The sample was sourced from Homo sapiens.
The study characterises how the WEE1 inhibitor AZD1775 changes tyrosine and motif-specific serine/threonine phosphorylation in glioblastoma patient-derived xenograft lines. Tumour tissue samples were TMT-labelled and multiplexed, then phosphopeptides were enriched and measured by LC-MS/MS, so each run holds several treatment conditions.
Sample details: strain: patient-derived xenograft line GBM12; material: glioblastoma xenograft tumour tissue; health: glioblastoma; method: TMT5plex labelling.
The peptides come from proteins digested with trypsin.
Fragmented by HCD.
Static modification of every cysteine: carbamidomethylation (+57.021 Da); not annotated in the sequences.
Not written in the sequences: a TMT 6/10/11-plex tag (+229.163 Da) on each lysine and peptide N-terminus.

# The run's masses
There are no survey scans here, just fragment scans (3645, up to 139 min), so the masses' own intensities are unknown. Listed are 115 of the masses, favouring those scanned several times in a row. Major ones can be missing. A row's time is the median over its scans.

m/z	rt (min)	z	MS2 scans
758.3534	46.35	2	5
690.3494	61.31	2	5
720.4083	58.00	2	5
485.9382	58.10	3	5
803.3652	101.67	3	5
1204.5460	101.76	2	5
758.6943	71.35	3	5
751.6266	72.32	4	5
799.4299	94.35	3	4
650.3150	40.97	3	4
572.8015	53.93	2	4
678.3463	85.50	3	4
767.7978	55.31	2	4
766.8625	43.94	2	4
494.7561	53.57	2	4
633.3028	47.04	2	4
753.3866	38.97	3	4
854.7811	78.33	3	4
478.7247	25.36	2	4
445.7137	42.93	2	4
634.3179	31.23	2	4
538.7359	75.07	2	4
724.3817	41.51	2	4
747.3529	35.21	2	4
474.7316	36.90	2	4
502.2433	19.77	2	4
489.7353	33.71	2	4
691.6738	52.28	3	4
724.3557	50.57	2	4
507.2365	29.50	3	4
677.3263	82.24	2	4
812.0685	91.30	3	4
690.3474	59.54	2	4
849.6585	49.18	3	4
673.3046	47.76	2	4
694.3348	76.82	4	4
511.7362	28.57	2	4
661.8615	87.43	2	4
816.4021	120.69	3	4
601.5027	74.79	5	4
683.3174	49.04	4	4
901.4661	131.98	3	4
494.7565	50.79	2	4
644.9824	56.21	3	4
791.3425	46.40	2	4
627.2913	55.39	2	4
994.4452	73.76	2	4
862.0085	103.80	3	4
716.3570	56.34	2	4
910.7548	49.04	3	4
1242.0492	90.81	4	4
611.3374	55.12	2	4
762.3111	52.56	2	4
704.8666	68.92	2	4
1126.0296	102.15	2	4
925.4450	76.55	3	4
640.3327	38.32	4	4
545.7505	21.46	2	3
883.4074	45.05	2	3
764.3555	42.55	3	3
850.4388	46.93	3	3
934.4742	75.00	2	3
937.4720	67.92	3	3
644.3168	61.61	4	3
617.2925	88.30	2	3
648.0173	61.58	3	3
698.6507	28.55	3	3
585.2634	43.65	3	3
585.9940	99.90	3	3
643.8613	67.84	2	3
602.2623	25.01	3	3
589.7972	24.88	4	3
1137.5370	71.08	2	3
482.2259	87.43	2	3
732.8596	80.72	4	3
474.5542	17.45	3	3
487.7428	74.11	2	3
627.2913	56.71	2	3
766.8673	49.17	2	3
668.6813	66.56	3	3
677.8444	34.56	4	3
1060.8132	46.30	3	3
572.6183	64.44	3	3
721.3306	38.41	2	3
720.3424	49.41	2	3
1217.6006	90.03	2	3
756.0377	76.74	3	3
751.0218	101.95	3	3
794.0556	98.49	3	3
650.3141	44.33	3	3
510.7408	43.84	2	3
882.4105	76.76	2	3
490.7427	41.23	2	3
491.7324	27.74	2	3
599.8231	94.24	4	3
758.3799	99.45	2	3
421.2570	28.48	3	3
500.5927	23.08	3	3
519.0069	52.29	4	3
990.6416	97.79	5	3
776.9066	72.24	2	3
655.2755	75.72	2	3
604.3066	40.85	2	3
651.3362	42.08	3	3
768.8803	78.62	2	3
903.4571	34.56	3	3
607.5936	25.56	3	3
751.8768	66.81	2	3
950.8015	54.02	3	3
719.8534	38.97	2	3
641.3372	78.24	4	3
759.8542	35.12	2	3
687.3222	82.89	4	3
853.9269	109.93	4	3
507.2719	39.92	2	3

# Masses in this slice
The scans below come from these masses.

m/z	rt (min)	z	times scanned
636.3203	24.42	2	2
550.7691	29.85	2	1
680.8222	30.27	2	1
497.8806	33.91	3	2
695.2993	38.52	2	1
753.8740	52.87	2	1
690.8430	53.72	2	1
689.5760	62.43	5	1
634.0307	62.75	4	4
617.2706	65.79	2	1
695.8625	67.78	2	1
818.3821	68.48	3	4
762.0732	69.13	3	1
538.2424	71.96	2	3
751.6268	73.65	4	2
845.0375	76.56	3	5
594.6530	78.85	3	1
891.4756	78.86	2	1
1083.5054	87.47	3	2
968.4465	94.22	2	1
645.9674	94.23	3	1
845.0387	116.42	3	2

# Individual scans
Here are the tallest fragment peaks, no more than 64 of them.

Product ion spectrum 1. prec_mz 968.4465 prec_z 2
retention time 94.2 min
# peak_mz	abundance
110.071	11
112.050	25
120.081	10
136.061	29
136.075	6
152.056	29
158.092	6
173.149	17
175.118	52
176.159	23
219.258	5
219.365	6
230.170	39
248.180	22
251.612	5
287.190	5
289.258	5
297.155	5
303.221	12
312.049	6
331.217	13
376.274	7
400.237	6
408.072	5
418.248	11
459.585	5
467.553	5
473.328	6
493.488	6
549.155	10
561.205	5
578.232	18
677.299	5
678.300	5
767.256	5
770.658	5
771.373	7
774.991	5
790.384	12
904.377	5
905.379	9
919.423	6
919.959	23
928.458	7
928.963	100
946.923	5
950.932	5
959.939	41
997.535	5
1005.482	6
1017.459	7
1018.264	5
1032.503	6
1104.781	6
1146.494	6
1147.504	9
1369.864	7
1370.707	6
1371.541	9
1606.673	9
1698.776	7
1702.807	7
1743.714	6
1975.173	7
Identified fragments:
- y1, 175.118
- precursor-NH3++, 959.939
- cleaved tag, 230.170
- y5, 578.232
- b1, 331.217
- y7, 790.384
- a1, 303.221
- b2, 418.248
- b6, 1017.459
- y1-NH3, 158.092
- b7, 1146.494
- Y immonium, 136.075
- y9, 1032.503
- b2-H2O, 400.237
- y8, 919.423
- y6, 677.299
- b5, 904.377
- y5-NH3, 561.205
Leading candidate: TSY[Phospho]GWIEIVGCADR
Match probability: 99%
Also possible: nothing close

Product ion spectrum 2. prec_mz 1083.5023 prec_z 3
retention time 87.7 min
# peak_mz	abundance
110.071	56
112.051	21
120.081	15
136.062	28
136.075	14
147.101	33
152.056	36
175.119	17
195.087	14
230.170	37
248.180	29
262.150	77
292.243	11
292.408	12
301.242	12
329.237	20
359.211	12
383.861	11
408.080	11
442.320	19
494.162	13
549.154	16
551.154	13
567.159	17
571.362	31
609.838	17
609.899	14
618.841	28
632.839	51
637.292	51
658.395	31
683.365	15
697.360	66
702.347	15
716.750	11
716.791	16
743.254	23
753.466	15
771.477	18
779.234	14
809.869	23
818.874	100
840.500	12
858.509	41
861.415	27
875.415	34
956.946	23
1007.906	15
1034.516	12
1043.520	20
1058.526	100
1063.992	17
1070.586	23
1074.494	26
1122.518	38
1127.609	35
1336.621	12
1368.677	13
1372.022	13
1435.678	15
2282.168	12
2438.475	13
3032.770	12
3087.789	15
Identified fragments:
- y9-CH4SO, 1058.526
- b12++, 818.874
- y2, 262.150
- b11++, 697.360
- H immonium, 110.071
- y5, 637.292
- b10++, 632.839
- b6, 858.509
- y9, 1122.518
- cleaved tag, 230.170
- b9, 1127.609
- b13++, 875.415
- b3, 571.362
- b4, 658.395
- b8, 1070.586
- b14++, 956.946
- b12-H2O++, 809.869
- b1, 329.237
- b2, 442.320
- b5, 771.477
- y1, 175.119
- b16++, 1063.992
- internal GHEY[Phospho], 567.159
- b5-H2O, 753.466
- y12-CH4SO, 1435.678
- internal GH, 195.087
- internal PDGHEY[Phospho], 779.234
- Y immonium, 136.075
- y11, 1336.621
- a1, 301.242
- b6-H2O, 840.500
Leading candidate: VIESISPDGHEY[Phospho]IYVDPM[Oxidation]QLPYDSR
Match probability: 98%
Also possible: nothing close

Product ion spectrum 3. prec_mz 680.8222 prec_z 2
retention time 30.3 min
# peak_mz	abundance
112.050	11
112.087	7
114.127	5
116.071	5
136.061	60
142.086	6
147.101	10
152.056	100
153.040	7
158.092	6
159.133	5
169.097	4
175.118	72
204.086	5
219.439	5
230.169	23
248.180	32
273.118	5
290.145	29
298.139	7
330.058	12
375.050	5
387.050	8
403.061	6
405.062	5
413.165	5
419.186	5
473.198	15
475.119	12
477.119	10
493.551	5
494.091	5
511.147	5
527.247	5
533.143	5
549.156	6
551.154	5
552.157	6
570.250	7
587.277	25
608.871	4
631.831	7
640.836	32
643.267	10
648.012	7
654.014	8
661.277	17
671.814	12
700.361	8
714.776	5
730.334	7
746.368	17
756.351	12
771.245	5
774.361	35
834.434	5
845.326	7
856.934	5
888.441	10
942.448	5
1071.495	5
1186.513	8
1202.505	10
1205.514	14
Identified fragments:
- y1, 175.118
- b4, 774.361
- y2, 290.145
- y5, 587.277
- cleaved tag, 230.169
- a4, 746.368
- b3, 661.277
- b1, 473.198
- b4-H2O, 756.351
- precursor-H2O++, 671.814
- b3-H2O, 643.267
- y8, 888.441
- b8, 1186.513
- y6, 700.361
- internal PAE, 298.139
- y5-NH3, 570.250
- R-NH3 immonium, 112.087
- precursor-H3PO4++, 631.831
- y1-NH3, 158.092
- y3, 419.186
- y2-NH3, 273.118
- b7, 1071.495
- b6, 942.448
- internal PAED, 413.165
Leading candidate: Y[Phospho]STLPAEDR
Match probability: 99%
Also possible: nothing close

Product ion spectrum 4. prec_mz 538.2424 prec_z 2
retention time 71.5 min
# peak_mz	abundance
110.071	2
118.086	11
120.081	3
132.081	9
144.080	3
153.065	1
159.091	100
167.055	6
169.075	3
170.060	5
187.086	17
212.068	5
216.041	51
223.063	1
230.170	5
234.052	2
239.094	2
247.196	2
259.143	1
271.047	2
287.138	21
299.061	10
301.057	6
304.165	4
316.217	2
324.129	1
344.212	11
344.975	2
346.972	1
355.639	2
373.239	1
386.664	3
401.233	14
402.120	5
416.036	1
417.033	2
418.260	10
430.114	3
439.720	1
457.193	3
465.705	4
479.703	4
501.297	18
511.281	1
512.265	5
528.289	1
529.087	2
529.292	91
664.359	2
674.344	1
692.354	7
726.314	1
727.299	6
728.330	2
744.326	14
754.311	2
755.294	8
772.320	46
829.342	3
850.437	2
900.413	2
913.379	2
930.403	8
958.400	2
Identified fragments: none
Leading candidate: not identified

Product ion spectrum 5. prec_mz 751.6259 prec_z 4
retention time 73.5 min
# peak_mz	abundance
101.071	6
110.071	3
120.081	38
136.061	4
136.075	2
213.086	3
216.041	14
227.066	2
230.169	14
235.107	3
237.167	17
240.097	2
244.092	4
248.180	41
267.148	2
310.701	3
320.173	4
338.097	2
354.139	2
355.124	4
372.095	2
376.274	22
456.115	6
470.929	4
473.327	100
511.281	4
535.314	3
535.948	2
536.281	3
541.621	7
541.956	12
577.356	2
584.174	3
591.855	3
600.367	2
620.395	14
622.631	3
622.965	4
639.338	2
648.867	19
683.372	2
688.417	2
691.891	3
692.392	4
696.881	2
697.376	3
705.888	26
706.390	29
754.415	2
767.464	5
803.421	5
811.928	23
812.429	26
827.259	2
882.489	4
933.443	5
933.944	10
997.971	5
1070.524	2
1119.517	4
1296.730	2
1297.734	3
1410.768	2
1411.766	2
Identified fragments: none
Leading candidate: no reliable match

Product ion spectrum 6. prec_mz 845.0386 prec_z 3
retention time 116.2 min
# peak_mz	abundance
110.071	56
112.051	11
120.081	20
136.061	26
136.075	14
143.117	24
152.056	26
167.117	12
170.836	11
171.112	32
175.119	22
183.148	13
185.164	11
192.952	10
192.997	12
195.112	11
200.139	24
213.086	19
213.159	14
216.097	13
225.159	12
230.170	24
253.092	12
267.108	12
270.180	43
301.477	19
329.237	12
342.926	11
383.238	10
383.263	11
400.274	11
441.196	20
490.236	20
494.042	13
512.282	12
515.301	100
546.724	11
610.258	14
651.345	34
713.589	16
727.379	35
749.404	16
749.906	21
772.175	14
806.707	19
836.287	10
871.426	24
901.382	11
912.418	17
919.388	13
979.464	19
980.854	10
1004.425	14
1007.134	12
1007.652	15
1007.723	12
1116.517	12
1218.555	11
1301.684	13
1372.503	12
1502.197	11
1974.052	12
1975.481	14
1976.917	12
Identified fragments:
- b3, 515.301
- H immonium, 110.071
- b5, 727.379
- cleaved tag, 230.170
- y1, 175.119
- F immonium, 120.081
- b7++, 490.236
- b7, 979.464
- Y immonium, 136.075
- b15++, 1004.425
- b1, 329.237
- b8, 1116.517
- y7-H3PO4, 901.382
- b2, 400.274
- y10-H3PO4, 1218.555
Leading candidate: VADPDHDHTGFLTEY[Phospho]VAT[Phospho]R
Match probability: 50%
Also possible: VADPDHDHTGFLT[Phospho]EY[Phospho]VATR, 25%; VADPDHDHT[Phospho]GFLTEY[Phospho]VATR, 20%

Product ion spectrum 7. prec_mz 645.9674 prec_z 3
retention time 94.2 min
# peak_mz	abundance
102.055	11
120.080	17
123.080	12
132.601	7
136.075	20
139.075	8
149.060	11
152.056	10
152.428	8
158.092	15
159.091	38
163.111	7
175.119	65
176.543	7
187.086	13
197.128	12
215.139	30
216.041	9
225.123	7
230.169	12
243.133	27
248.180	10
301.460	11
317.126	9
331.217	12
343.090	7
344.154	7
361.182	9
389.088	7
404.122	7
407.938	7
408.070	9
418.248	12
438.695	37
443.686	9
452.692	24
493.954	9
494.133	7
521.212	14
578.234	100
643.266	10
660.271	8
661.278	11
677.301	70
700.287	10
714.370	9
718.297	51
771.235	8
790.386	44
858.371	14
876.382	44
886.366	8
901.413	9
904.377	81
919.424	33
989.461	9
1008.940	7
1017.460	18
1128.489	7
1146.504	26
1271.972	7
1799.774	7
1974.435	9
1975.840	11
Same neutral mass as scan 1, at another charge and at about the same time. Recurring here: that scan's b5, b6, b7, y1, y5, y6, y7 and y8.
Identified fragments:
- y5, 578.234
- b5, 904.377
- y6, 677.301
- y1, 175.119
- b4, 718.297
- y7, 790.386
- a5, 876.382
- W immonium, 159.091
- y8, 919.424
- internal IE-CO, 215.139
- internal IE, 243.133
- b7, 1146.504
- Y immonium, 136.075
- b6, 1017.460
- y1-NH3, 158.092
- y4, 521.212
- b2, 418.248
- cleaved tag, 230.169
- b1, 331.217
- b3, 661.278
- E immonium, 102.055
- b4-H2O, 700.287
- b3-H2O, 643.266
- a6, 989.461
- Y(ph) immonium, 216.041
- y8-H2O, 901.413
- y3, 361.182
- internal VGC, 317.126
- y6-NH3, 660.271
- b5-H2O, 886.366
- internal GCAD, 404.122
- internal IE-H2O, 225.123
- b7-H2O, 1128.489
- y3-NH3, 344.154
Leading candidate: TSY[Phospho]GWIEIVGCADR
Match probability: 99%
Also possible: nothing close

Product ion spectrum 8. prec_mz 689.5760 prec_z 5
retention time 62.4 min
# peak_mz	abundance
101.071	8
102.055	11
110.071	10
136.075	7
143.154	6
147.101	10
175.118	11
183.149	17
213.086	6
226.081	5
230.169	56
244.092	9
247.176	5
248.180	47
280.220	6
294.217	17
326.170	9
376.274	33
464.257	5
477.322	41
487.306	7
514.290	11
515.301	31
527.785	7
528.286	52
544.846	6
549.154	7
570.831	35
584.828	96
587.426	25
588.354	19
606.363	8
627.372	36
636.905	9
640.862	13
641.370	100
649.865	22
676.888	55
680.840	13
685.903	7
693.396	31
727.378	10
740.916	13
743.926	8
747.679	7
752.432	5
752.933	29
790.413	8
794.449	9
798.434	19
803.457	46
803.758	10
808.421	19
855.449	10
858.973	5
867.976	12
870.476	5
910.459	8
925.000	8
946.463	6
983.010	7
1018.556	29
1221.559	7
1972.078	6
Identified fragments:
- b6++, 641.370
- b5++, 584.828
- cleaved tag, 230.169
- b7++, 676.888
- b4++, 528.286
- y10++, 803.457
- y2, 477.322
- y1, 376.274
- y4, 693.396
- y9++, 752.933
- y7, 1018.556
- b1, 587.426
- b9++, 798.434
- y3-H2O, 588.354
- y5, 808.421
- b1++, 294.217
- b8++, 740.916
- y11++, 867.976
- E immonium, 102.055
- b10++, 855.449
- internal PID, 326.170
- y10-H2O++, 794.449
- internal QD, 244.092
- y9-H2O++, 743.926
- y12++, 925.000
- y3, 606.363
- Q immonium, 101.071
- y5-H2O, 790.413
- Y immonium, 136.075
- internal EK, 487.306
- y11-H2O++, 858.973
- b3++, 464.257
Leading candidate: KPY[Phospho]QLIAQDNETEKPIDSETK
Match probability: 99%
Also possible: nothing close

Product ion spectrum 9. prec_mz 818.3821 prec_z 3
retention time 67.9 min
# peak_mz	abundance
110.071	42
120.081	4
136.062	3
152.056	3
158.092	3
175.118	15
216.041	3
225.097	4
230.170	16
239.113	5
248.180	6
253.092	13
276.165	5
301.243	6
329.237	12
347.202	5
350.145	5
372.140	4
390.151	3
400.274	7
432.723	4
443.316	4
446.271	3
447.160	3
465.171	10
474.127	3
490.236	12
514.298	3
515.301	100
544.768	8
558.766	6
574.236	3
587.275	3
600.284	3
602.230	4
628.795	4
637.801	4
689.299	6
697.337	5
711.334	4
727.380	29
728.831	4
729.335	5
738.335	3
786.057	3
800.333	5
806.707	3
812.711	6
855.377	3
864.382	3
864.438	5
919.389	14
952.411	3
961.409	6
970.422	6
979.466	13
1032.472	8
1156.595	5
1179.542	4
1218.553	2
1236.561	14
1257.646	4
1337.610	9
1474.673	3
Identified fragments:
- b3, 515.301
- H immonium, 110.071
- b5, 727.380
- cleaved tag, 230.170
- y1, 175.118
- y7, 919.389
- y10, 1236.561
- b7, 979.466
- internal DH, 253.092
- b1, 329.237
- b7++, 490.236
- internal DPDH, 465.171
- y11, 1337.610
- y8, 1032.472
- b2, 400.274
- a1, 301.243
- precursor-NH3+++, 812.711
- y5, 689.299
- y16-NH3++, 961.409
- b8++, 558.766
- y2, 276.165
- b6, 864.438
- y3, 347.202
- internal PDH, 350.145
- internal HT, 239.113
- y12-H2O++ M+1, 729.335
- y6-H2O, 800.333
- y9, 1179.542
- b11++, 711.334
- internal DH-CO, 225.097
- b10++, 637.801
- internal PDHDH, 602.230
- F immonium, 120.081
- y12-H2O++, 728.831
- b6++, 432.723
- b10-H2O++, 628.795
- b9-H2O++, 600.284
- Y(ph) immonium, 216.041
- y4, 446.271
- y1-NH3, 158.092
- y12, 1474.673
- internal TEY[Phospho], 474.127
- internal HDH, 390.151
- y10-H2O, 1218.553
Leading candidate: VADPDHDHTGFLTEY[Phospho]VATR
Match probability: 99%
Also possible: nothing close

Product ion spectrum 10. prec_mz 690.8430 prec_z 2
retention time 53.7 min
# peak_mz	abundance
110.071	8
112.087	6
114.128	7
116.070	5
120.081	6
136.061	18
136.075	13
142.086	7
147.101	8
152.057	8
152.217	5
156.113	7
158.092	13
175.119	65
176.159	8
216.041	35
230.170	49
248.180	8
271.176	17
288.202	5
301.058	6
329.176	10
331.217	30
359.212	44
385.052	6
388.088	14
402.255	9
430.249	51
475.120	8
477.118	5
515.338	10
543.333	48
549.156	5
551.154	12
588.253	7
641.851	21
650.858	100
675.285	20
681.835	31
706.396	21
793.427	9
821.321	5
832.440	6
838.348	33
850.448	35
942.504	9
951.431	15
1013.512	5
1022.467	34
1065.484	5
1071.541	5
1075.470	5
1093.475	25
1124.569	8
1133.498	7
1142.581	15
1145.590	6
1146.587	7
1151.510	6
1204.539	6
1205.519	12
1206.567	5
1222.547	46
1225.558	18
Identified fragments:
- y1, 175.119
- b2, 430.249
- cleaved tag, 230.170
- b3, 543.333
- b1, 359.212
- Y(ph) immonium, 216.041
- b6, 850.448
- y8, 1022.467
- y6, 838.348
- precursor-H2O++, 681.835
- a1, 331.217
- b7, 1093.475
- precursor-H3PO4++, 641.851
- b4, 706.396
- y5, 675.285
- y2-NH3, 271.176
- y7, 951.431
- internal SGY[Phospho], 388.088
- y1-NH3, 158.092
- Y immonium, 136.075
- internal YSGY[Phospho], 551.154
- a3, 515.338
- b5, 793.427
- a2, 402.255
- y4, 588.253
- b6-H2O, 832.440
- R-NH3 immonium, 112.087
- internal GY[Phospho], 301.058
- b7-H2O, 1075.470
- y2, 288.202
- a7, 1065.484
- y6-NH3, 821.321
- b8, 1206.567
Leading candidate: EAIYSGY[Phospho]IR
Match probability: 99%
Also possible: nothing close

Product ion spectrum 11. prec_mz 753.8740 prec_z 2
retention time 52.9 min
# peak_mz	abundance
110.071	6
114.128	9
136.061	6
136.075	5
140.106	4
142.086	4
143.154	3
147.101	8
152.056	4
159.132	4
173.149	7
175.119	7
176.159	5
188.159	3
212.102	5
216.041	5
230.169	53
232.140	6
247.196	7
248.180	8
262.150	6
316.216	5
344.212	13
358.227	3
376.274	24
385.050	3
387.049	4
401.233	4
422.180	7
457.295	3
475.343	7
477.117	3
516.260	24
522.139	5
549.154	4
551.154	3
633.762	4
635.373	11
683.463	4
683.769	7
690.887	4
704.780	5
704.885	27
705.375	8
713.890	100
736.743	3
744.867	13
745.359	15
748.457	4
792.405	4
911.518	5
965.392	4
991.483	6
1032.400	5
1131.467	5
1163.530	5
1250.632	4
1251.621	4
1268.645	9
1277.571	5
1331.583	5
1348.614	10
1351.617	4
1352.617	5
Identified fragments:
- cleaved tag, 230.169
- precursor-H3PO4++, 704.885
- y1, 376.274
- b3, 516.260
- precursor-NH3++, 745.359
- precursor-H2O++, 744.867
- b1, 344.212
- y3, 635.373
- y2, 475.343
- y5, 991.483
- Y(ph) immonium, 216.041
- b6, 1032.400
- y7, 1163.530
- a1, 316.216
- b7, 1131.467
- Y immonium, 136.075
- b2, 401.233
- y4, 748.457
Leading candidate: NGDY[Phospho]LCVK
Match probability: 99%
Also possible: nothing close

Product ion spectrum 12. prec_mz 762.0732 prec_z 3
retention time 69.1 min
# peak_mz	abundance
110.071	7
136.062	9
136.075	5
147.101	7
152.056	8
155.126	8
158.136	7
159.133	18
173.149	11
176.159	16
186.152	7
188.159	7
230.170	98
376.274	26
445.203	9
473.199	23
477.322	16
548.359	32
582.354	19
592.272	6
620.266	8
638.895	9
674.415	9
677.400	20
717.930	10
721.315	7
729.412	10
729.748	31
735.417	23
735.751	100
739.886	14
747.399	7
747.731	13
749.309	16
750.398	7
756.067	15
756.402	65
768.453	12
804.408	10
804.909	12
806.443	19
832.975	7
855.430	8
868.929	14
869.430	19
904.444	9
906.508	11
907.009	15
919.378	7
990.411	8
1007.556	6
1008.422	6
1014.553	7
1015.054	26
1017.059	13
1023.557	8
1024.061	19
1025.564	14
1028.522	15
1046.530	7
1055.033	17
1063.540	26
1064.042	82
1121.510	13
Identified fragments:
- cleaved tag, 230.170
- precursor-NH3+++, 756.402
- y3, 548.359
- y1, 376.274
- b1, 473.199
- y4, 677.400
- y5, 806.443
- b10++ M+1, 869.430
- y6++, 582.354
- b3, 749.309
- y2, 477.322
- y12++ M+1, 907.009
- precursor-H2O+++, 756.067
- b8++, 739.886
- b10++, 868.929
- b7, 1121.510
- b9++ M+1, 804.909
- y10++, 768.453
- y12++, 906.508
- y9++, 717.930
- precursor-H3PO4+++, 729.412
- b9++, 804.408
- y8++, 674.415
- a1, 445.203
- y7++, 638.895
- b11++, 904.444
- b2, 620.266
- b6-H2O, 990.411
- a3, 721.315
- b5-H2O, 919.378
- y11++, 832.975
- a2, 592.272
- b6, 1008.422
- Y immonium, 136.075
Leading candidate: Y[Phospho]FETSALKEEATK
Match probability: 99%
Also possible: nothing close

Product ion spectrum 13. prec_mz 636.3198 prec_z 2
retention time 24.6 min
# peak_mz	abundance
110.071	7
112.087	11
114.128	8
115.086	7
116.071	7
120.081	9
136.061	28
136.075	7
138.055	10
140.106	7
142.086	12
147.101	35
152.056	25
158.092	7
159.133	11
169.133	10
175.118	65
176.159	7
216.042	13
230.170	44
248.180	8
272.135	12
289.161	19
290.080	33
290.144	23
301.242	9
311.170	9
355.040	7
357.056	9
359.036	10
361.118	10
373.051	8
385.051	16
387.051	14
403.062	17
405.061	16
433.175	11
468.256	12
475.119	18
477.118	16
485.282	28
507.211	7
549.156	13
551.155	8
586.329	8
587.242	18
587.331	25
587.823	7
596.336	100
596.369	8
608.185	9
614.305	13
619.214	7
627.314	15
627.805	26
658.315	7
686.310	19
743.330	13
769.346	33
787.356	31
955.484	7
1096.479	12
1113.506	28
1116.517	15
Identified fragments:
- y1, 175.118
- cleaved tag, 230.170
- b4-H2O, 769.346
- b4, 787.356
- y4, 485.282
- precursor-NH3++, 627.805
- precursor-H3PO4++, 587.331
- y2, 289.161
- b3, 686.310
- b2, 587.242
- precursor-H2O++, 627.314
- Y(ph) immonium, 216.042
- y2-NH3, 272.135
- y4-NH3, 468.256
- R-NH3 immonium, 112.087
- internal PVN, 311.170
- y5, 586.329
- a3, 658.315
- y1-NH3, 158.092
- Y immonium, 136.075
Leading candidate: NY[Phospho]VTPVNR
Match probability: 99%
Also possible: nothing close

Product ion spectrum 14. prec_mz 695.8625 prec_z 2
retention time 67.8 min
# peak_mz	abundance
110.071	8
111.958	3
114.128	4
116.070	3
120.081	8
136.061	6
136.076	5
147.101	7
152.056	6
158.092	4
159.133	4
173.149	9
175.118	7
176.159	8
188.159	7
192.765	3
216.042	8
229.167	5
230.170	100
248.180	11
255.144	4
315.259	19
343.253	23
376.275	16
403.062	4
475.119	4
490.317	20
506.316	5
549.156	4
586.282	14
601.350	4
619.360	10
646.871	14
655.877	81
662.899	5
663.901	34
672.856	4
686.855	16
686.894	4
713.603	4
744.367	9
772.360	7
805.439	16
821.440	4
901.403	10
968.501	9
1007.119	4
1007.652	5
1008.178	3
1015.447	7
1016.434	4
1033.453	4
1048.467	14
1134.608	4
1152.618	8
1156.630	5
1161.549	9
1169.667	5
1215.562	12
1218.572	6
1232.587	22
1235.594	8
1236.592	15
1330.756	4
Identified fragments:
- cleaved tag, 230.170
- b1, 343.253
- a1, 315.259
- y1, 376.275
- y5, 805.439
- precursor-H2O++, 686.855
- y6, 1048.467
- precursor-H3PO4++, 646.871
- b2, 586.282
- y4, 619.360
- a3, 744.367
- Y(ph) immonium, 216.042
- b3, 772.360
- b6, 1015.447
- Y immonium, 136.076
- y4-H2O, 601.350
Leading candidate: LY[Phospho]WGDAK
Match probability: 45%
Also possible: IY[Phospho]WGDAK, 45%

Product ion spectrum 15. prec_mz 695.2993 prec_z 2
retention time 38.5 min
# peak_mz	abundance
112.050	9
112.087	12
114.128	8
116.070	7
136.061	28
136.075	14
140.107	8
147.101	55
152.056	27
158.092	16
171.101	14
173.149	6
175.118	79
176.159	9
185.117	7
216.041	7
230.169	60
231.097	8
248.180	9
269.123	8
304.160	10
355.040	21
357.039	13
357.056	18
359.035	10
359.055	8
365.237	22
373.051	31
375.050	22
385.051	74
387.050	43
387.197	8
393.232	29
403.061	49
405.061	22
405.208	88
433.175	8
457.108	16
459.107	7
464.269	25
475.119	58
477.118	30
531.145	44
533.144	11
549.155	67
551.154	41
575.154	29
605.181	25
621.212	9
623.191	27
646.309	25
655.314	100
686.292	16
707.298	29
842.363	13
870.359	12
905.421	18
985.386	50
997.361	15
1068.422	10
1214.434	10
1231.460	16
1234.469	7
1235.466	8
Identified fragments:
- y3, 405.208
- y1, 175.118
- cleaved tag, 230.169
- b5, 985.386
- b3, 707.298
- b1, 393.232
- b2, 464.269
- precursor-H3PO4++, 646.309
- a1, 365.237
- precursor-H2O++, 686.292
- y1-NH3, 158.092
- y7, 997.361
- Y immonium, 136.075
- a4, 842.363
- R-NH3 immonium, 112.087
- b4, 870.359
- b6-H2O, 1068.422
- y2, 304.160
- y3-H2O, 387.197
- Y(ph) immonium, 216.041
Leading candidate: YAY[Phospho]YDTER
Match probability: 95%
Also possible: nothing close

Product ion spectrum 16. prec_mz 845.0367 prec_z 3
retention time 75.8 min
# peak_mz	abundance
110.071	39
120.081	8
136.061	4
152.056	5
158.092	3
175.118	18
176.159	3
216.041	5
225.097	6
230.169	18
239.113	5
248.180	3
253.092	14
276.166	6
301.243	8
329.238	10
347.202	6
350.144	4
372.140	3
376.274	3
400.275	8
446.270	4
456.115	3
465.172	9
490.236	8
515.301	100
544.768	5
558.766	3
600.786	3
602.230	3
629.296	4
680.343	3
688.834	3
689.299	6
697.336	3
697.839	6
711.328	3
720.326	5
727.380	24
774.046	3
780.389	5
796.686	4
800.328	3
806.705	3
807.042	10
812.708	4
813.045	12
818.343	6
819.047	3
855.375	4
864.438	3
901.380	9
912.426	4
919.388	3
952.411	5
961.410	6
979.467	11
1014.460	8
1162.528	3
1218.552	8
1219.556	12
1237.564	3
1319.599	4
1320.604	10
Compared with scan 9, this peptide measures about 79.96 Da heavier. The peaks in common include that scan's b7++, b8++, b11++, y1, y2, y3, y4 and y5.
Identified fragments:
- b3, 515.301
- H immonium, 110.071
- b5, 727.380
- y1, 175.118
- cleaved tag, 230.169
- internal DH, 253.092
- b7, 979.467
- b1, 329.238
- y7-H3PO4, 901.380
- internal DPDH, 465.172
- b7++, 490.236
- F immonium, 120.081
- b2, 400.275
- y10-H3PO4, 1218.552
- a1, 301.243
- y8-H3PO4, 1014.460
- y5, 689.299
- internal DH-CO, 225.097
- y2, 276.166
- y6, 818.343
- y3, 347.202
- internal HT, 239.113
- Y(ph) immonium, 216.041
- internal PDH, 350.144
- y4, 446.270
- y11-H3PO4, 1319.599
- b6, 864.438
- y6-H2O, 800.328
- y1-NH3, 158.092
- internal PDHDH, 602.230
- b8++, 558.766
- b11++, 711.328
Leading candidate: VADPDHDHTGFLT[Phospho]EY[Phospho]VATR
Match probability: 98%
Also possible: nothing close

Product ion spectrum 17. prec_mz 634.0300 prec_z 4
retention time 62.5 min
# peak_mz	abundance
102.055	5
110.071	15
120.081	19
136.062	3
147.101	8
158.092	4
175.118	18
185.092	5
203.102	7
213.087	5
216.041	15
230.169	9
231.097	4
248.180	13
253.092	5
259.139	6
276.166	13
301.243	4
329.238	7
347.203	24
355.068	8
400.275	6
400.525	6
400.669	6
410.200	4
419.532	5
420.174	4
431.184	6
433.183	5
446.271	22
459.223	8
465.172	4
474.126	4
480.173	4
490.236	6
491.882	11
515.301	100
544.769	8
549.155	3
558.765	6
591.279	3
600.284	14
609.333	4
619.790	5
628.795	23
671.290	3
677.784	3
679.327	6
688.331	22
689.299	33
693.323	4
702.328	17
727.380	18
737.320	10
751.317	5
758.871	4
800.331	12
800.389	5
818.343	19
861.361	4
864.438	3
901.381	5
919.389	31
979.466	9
The same neutral mass as scan 16, at another charge, but 13 min earlier. A modification may sit on another residue here, which would move the fragments between the two sites. Recurring here: that scan's b7++, b8++, y1, y2, y3, y4, y5 and y6.
Identified fragments:
- b3, 515.301
- y5, 689.299
- y7, 919.389
- y3, 347.203
- b10-H3PO4++, 628.795
- y4, 446.271
- F immonium, 120.081
- y6, 818.343
- y1, 175.118
- b5, 727.380
- b11-H3PO4++, 702.328
- H immonium, 110.071
- Y(ph) immonium, 216.041
- b9-H3PO4++, 600.284
- y2, 276.166
- y6-H2O, 800.331
- b7, 979.466
- cleaved tag, 230.169
- b1, 329.238
- internal TE-CO, 203.102
- b7++, 490.236
- b8++, 558.765
- y2-NH3, 259.139
- b2, 400.275
- y6-H2O++, 400.669
- internal DH, 253.092
- E immonium, 102.055
- b11++, 751.317
- y7-H2O, 901.381
- internal DP-CO, 185.092
- internal DP, 213.087
- b9+++, 433.183
- internal TE, 231.097
- y1-NH3, 158.092
- a1, 301.243
- internal TEY[Phospho], 474.126
- internal DPDH, 465.172
- b12-H3PO4++, 758.871
- b10++, 677.784
- y5-H2O, 671.290
- b6, 864.438
Leading candidate: VADPDHDHT[Phospho]GFLTEY[Phospho]VATR
Match probability: 99%
Also possible: nothing close

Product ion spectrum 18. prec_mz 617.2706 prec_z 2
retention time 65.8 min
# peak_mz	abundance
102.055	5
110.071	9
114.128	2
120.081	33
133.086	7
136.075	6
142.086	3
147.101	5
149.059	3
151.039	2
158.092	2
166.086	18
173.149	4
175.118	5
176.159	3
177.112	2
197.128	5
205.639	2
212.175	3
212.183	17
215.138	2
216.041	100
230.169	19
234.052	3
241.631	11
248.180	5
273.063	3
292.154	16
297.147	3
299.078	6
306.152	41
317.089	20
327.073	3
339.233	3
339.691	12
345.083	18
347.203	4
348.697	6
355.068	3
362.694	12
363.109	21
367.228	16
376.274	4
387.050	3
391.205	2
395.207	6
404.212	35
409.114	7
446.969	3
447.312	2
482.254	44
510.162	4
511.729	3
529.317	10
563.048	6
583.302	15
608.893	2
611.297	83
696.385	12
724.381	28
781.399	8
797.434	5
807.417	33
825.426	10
Identified fragments:
- Y(ph) immonium, 216.041
- b3, 611.297
- b2, 482.254
- b5-H2O++, 404.212
- b5-H2O, 807.417
- F immonium, 120.081
- b4, 724.381
- internal TY[Phospho]-CO, 317.089
- cleaved tag, 230.169
- internal TY[Phospho], 345.083
- y1, 166.086
- b1, 367.228
- a3, 583.302
- b4++, 362.694
- a4, 696.385
- b5, 825.426
- H immonium, 110.071
- y2, 409.114
- Y immonium, 136.075
- a5, 797.434
- E immonium, 102.055
- internal LT-H2O, 197.128
- y3, 510.162
- internal TY[Phospho]-H2O, 327.073
- a1, 339.233
- internal LT, 215.138
Leading candidate: HDELTY[Phospho]F
Match probability: 99%
Also possible: nothing close

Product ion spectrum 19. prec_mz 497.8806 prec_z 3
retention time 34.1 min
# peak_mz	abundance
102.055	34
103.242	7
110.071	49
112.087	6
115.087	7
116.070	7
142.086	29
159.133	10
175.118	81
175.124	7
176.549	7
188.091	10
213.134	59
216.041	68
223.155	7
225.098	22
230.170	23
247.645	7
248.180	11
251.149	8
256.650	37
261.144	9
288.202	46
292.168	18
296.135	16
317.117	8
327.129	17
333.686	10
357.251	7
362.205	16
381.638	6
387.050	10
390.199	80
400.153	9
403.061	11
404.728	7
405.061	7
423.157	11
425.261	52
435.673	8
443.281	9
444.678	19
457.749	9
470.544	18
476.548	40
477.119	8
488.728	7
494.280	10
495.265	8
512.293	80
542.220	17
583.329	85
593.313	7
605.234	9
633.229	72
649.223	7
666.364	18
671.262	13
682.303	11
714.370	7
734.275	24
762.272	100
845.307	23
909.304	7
Identified fragments:
- b3, 762.272
- y5, 583.329
- y1, 175.118
- y4, 512.293
- b1, 390.199
- b2, 633.229
- Y(ph) immonium, 216.041
- y3++, 213.134
- y3, 425.261
- H immonium, 110.071
- y2, 288.202
- precursor-CH4SO+++, 476.548
- y4++, 256.650
- E immonium, 102.055
- a3, 734.275
- cleaved tag, 230.170
- b4-CH4SO, 845.307
- internal SH, 225.098
- y5++, 292.168
- y6-CH4SO, 666.364
- a1, 362.205
- internal ASH, 296.135
- y4-H2O, 494.280
- a2, 605.234
- internal HL, 251.149
- y4-NH3, 495.265
- b4, 909.304
- internal HL-CO, 223.155
- y4-H2O++, 247.645
- R-NH3 immonium, 112.087
Leading candidate: CY[Phospho]EM[Oxidation]ASHLR
Match probability: 99%
Also possible: nothing close

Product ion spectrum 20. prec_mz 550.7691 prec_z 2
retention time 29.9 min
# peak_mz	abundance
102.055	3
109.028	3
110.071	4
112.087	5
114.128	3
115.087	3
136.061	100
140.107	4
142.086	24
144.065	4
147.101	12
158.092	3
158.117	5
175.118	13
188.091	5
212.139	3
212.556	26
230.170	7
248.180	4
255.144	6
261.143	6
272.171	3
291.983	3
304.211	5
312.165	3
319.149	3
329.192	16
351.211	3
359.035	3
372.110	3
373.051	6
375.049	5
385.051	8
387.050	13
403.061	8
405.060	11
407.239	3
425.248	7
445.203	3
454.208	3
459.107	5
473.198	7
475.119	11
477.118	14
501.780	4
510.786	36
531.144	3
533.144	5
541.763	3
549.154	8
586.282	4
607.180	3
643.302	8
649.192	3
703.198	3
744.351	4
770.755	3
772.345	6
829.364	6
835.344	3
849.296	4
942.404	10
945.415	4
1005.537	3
Identified fragments:
- y3, 329.192
- y1, 175.118
- b3, 643.302
- cleaved tag, 230.170
- b1, 473.198
- b4, 772.345
- b5, 829.364
- y2-NH3, 255.144
- R-NH3 immonium, 112.087
- precursor-H3PO4++, 501.780
- b2, 586.282
- a4, 744.351
- precursor-H2O++, 541.763
- y1-NH3, 158.092
- y3-NH3, 312.165
- y2, 272.171
- E immonium, 102.055
- a1, 445.203
Leading candidate: Y[Phospho]LGEGPR
Match probability: 99%
Also possible: nothing close

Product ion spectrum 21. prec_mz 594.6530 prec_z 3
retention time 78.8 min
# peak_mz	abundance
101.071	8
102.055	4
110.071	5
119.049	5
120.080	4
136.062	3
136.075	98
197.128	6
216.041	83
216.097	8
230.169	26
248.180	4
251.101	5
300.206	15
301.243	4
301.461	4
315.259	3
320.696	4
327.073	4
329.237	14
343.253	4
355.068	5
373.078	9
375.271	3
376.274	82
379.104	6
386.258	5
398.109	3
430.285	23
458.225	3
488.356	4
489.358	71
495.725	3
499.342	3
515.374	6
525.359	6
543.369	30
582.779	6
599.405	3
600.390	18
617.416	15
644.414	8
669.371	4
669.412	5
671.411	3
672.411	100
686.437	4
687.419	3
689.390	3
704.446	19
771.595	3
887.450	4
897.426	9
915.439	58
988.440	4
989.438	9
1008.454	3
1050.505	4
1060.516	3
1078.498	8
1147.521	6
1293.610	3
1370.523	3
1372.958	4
Identified fragments:
- b4, 672.411
- Y immonium, 136.075
- Y(ph) immonium, 216.041
- y1, 376.274
- y2, 489.358
- b5, 915.439
- b3, 543.369
- cleaved tag, 230.169
- b2, 430.285
- y4, 704.446
- y3-NH3, 600.390
- y3, 617.416
- b1, 329.237
- b5-H2O, 897.426
- internal EY[Phospho], 373.078
- a4, 644.414
- Q immonium, 101.071
- b6, 1078.498
- internal SQ, 216.097
- a3, 515.374
- b3-H2O, 525.359
- b7-H2O, 1147.521
- internal YS, 251.101
- internal EY[Phospho]-H2O, 355.068
- a5, 887.450
- E immonium, 102.055
- a6, 1050.505
- a1, 301.243
- y4-H2O, 686.437
- y4-NH3, 687.419
- y3-H2O, 599.405
Leading candidate: VTIEY[Phospho]YSQLK
Match probability: 99%
Also possible: nothing close

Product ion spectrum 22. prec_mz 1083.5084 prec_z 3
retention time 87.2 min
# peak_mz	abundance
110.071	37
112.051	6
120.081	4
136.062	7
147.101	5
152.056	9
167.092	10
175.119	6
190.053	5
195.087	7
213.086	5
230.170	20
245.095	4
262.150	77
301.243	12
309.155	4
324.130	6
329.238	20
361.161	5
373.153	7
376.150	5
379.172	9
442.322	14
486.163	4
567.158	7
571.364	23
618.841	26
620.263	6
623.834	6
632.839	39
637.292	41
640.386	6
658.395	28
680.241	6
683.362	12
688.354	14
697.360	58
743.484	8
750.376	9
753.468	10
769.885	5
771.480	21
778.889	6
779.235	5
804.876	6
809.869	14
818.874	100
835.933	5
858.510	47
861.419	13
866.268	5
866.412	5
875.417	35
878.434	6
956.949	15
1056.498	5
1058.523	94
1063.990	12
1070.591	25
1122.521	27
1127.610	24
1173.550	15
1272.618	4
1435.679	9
The same precursor as scan 2 and at about the same time. Shared peaks include that scan's b12++, b13++, b14++, b16++, y1, y2, y5 and y9.
Identified fragments:
- b12++, 818.874
- y9-CH4SO, 1058.523
- y2, 262.150
- b11++, 697.360
- b6, 858.510
- y5, 637.292
- b10++, 632.839
- H immonium, 110.071
- b13++, 875.417
- b4, 658.395
- y9, 1122.521
- b8, 1070.591
- b9, 1127.610
- b3, 571.364
- b5, 771.480
- cleaved tag, 230.170
- b1, 329.238
- b14++, 956.949
- y10-CH4SO, 1173.550
- b11-H2O++, 688.354
- b2, 442.322
- b12-H2O++, 809.869
- b16++, 1063.990
- a1, 301.243
- internal GH-CO, 167.092
- b5-H2O, 753.468
- y6, 750.376
- y12-CH4SO, 1435.679
- a5, 743.484
- internal GH, 195.087
- internal PM[Oxidation]Q, 373.153
- internal GHEY[Phospho], 567.158
- internal GHE, 324.130
- y5-NH3, 620.263
- y1, 175.119
- b10-H2O++, 623.834
- b4-H2O, 640.386
- y7, 878.434
- internal PDGHEY[Phospho], 779.235
- b13-H2O++, 866.412
- internal PYD, 376.150
- internal PD, 213.086
- y11-CH4SO, 1272.618
- internal PM[Oxidation], 245.095
- internal EY[Phospho]I, 486.163
Leading candidate: VIESISPDGHEY[Phospho]IYVDPM[Oxidation]QLPYDSR
Match probability: 90%
Also possible: VIESISPDGHEYIY[Phospho]VDPM[Oxidation]QLPYDSR, 10%

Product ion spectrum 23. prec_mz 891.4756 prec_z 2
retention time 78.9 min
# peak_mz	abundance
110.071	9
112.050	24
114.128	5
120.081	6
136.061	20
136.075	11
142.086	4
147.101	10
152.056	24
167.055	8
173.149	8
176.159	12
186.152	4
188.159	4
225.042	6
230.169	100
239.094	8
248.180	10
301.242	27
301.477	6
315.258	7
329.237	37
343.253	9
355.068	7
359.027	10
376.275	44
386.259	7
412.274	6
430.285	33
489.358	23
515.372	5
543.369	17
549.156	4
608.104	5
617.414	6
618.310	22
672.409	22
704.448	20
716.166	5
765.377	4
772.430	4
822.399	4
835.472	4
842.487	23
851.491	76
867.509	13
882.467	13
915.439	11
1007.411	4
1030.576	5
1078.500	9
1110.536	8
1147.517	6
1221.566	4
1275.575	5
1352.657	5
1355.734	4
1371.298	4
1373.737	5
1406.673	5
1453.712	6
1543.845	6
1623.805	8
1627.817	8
Same neutral mass as scan 21, in a different charge state and at about the same time. The peaks in common include that scan's b3, b4, b5, b6, y1, y2, y3 and y4.
Identified fragments:
- cleaved tag, 230.169
- y1, 376.275
- b1, 329.237
- b2, 430.285
- a1, 301.242
- precursor-H3PO4++, 842.487
- y2, 489.358
- b4, 672.409
- y4, 704.448
- b3, 543.369
- y5, 867.509
- precursor-H2O++, 882.467
- b5, 915.439
- Y immonium, 136.075
- b6, 1078.500
- y6, 1110.536
- y3, 617.414
- b2-H2O, 412.274
- b7-H2O, 1147.517
- y9, 1453.712
- y8, 1352.657
- b8-H2O, 1275.575
- a3, 515.372
- b9, 1406.673
- y7-H2O, 1221.566
Leading candidate: VTIEY[Phospho]YSQLK
Match probability: 95%
Also possible: nothing close

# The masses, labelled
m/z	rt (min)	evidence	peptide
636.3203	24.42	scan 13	NY[Phospho]VTPVNR
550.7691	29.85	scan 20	Y[Phospho]LGEGPR
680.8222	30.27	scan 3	Y[Phospho]STLPAEDR
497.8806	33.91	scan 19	CY[Phospho]EM[Oxidation]ASHLR
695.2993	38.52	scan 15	YAY[Phospho]YDTER
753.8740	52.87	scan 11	NGDY[Phospho]LCVK
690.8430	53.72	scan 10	EAIYSGY[Phospho]IR
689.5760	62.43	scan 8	KPY[Phospho]QLIAQDNETEKPIDSETK
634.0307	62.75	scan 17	VADPDHDHT[Phospho]GFLTEY[Phospho]VATR
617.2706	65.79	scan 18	HDELTY[Phospho]F
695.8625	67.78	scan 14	LY[Phospho]WGDAK (I or L uncertain)
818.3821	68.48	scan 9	VADPDHDHTGFLTEY[Phospho]VATR
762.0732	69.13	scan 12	Y[Phospho]FETSALKEEATK
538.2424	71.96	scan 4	unlabelled
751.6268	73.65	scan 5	unlabelled
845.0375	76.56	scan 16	VADPDHDHTGFLT[Phospho]EY[Phospho]VATR
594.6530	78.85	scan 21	VTIEY[Phospho]YSQLK
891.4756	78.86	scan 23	VTIEY[Phospho]YSQLK
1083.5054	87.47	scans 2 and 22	VIESISPDGHEY[Phospho]IYVDPM[Oxidation]QLPYDSR
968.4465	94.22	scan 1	TSY[Phospho]GWIEIVGCADR
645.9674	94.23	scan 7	TSY[Phospho]GWIEIVGCADR
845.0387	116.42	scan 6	VADPDHDHTGFLTEY[Phospho]VAT[Phospho]R (site uncertain)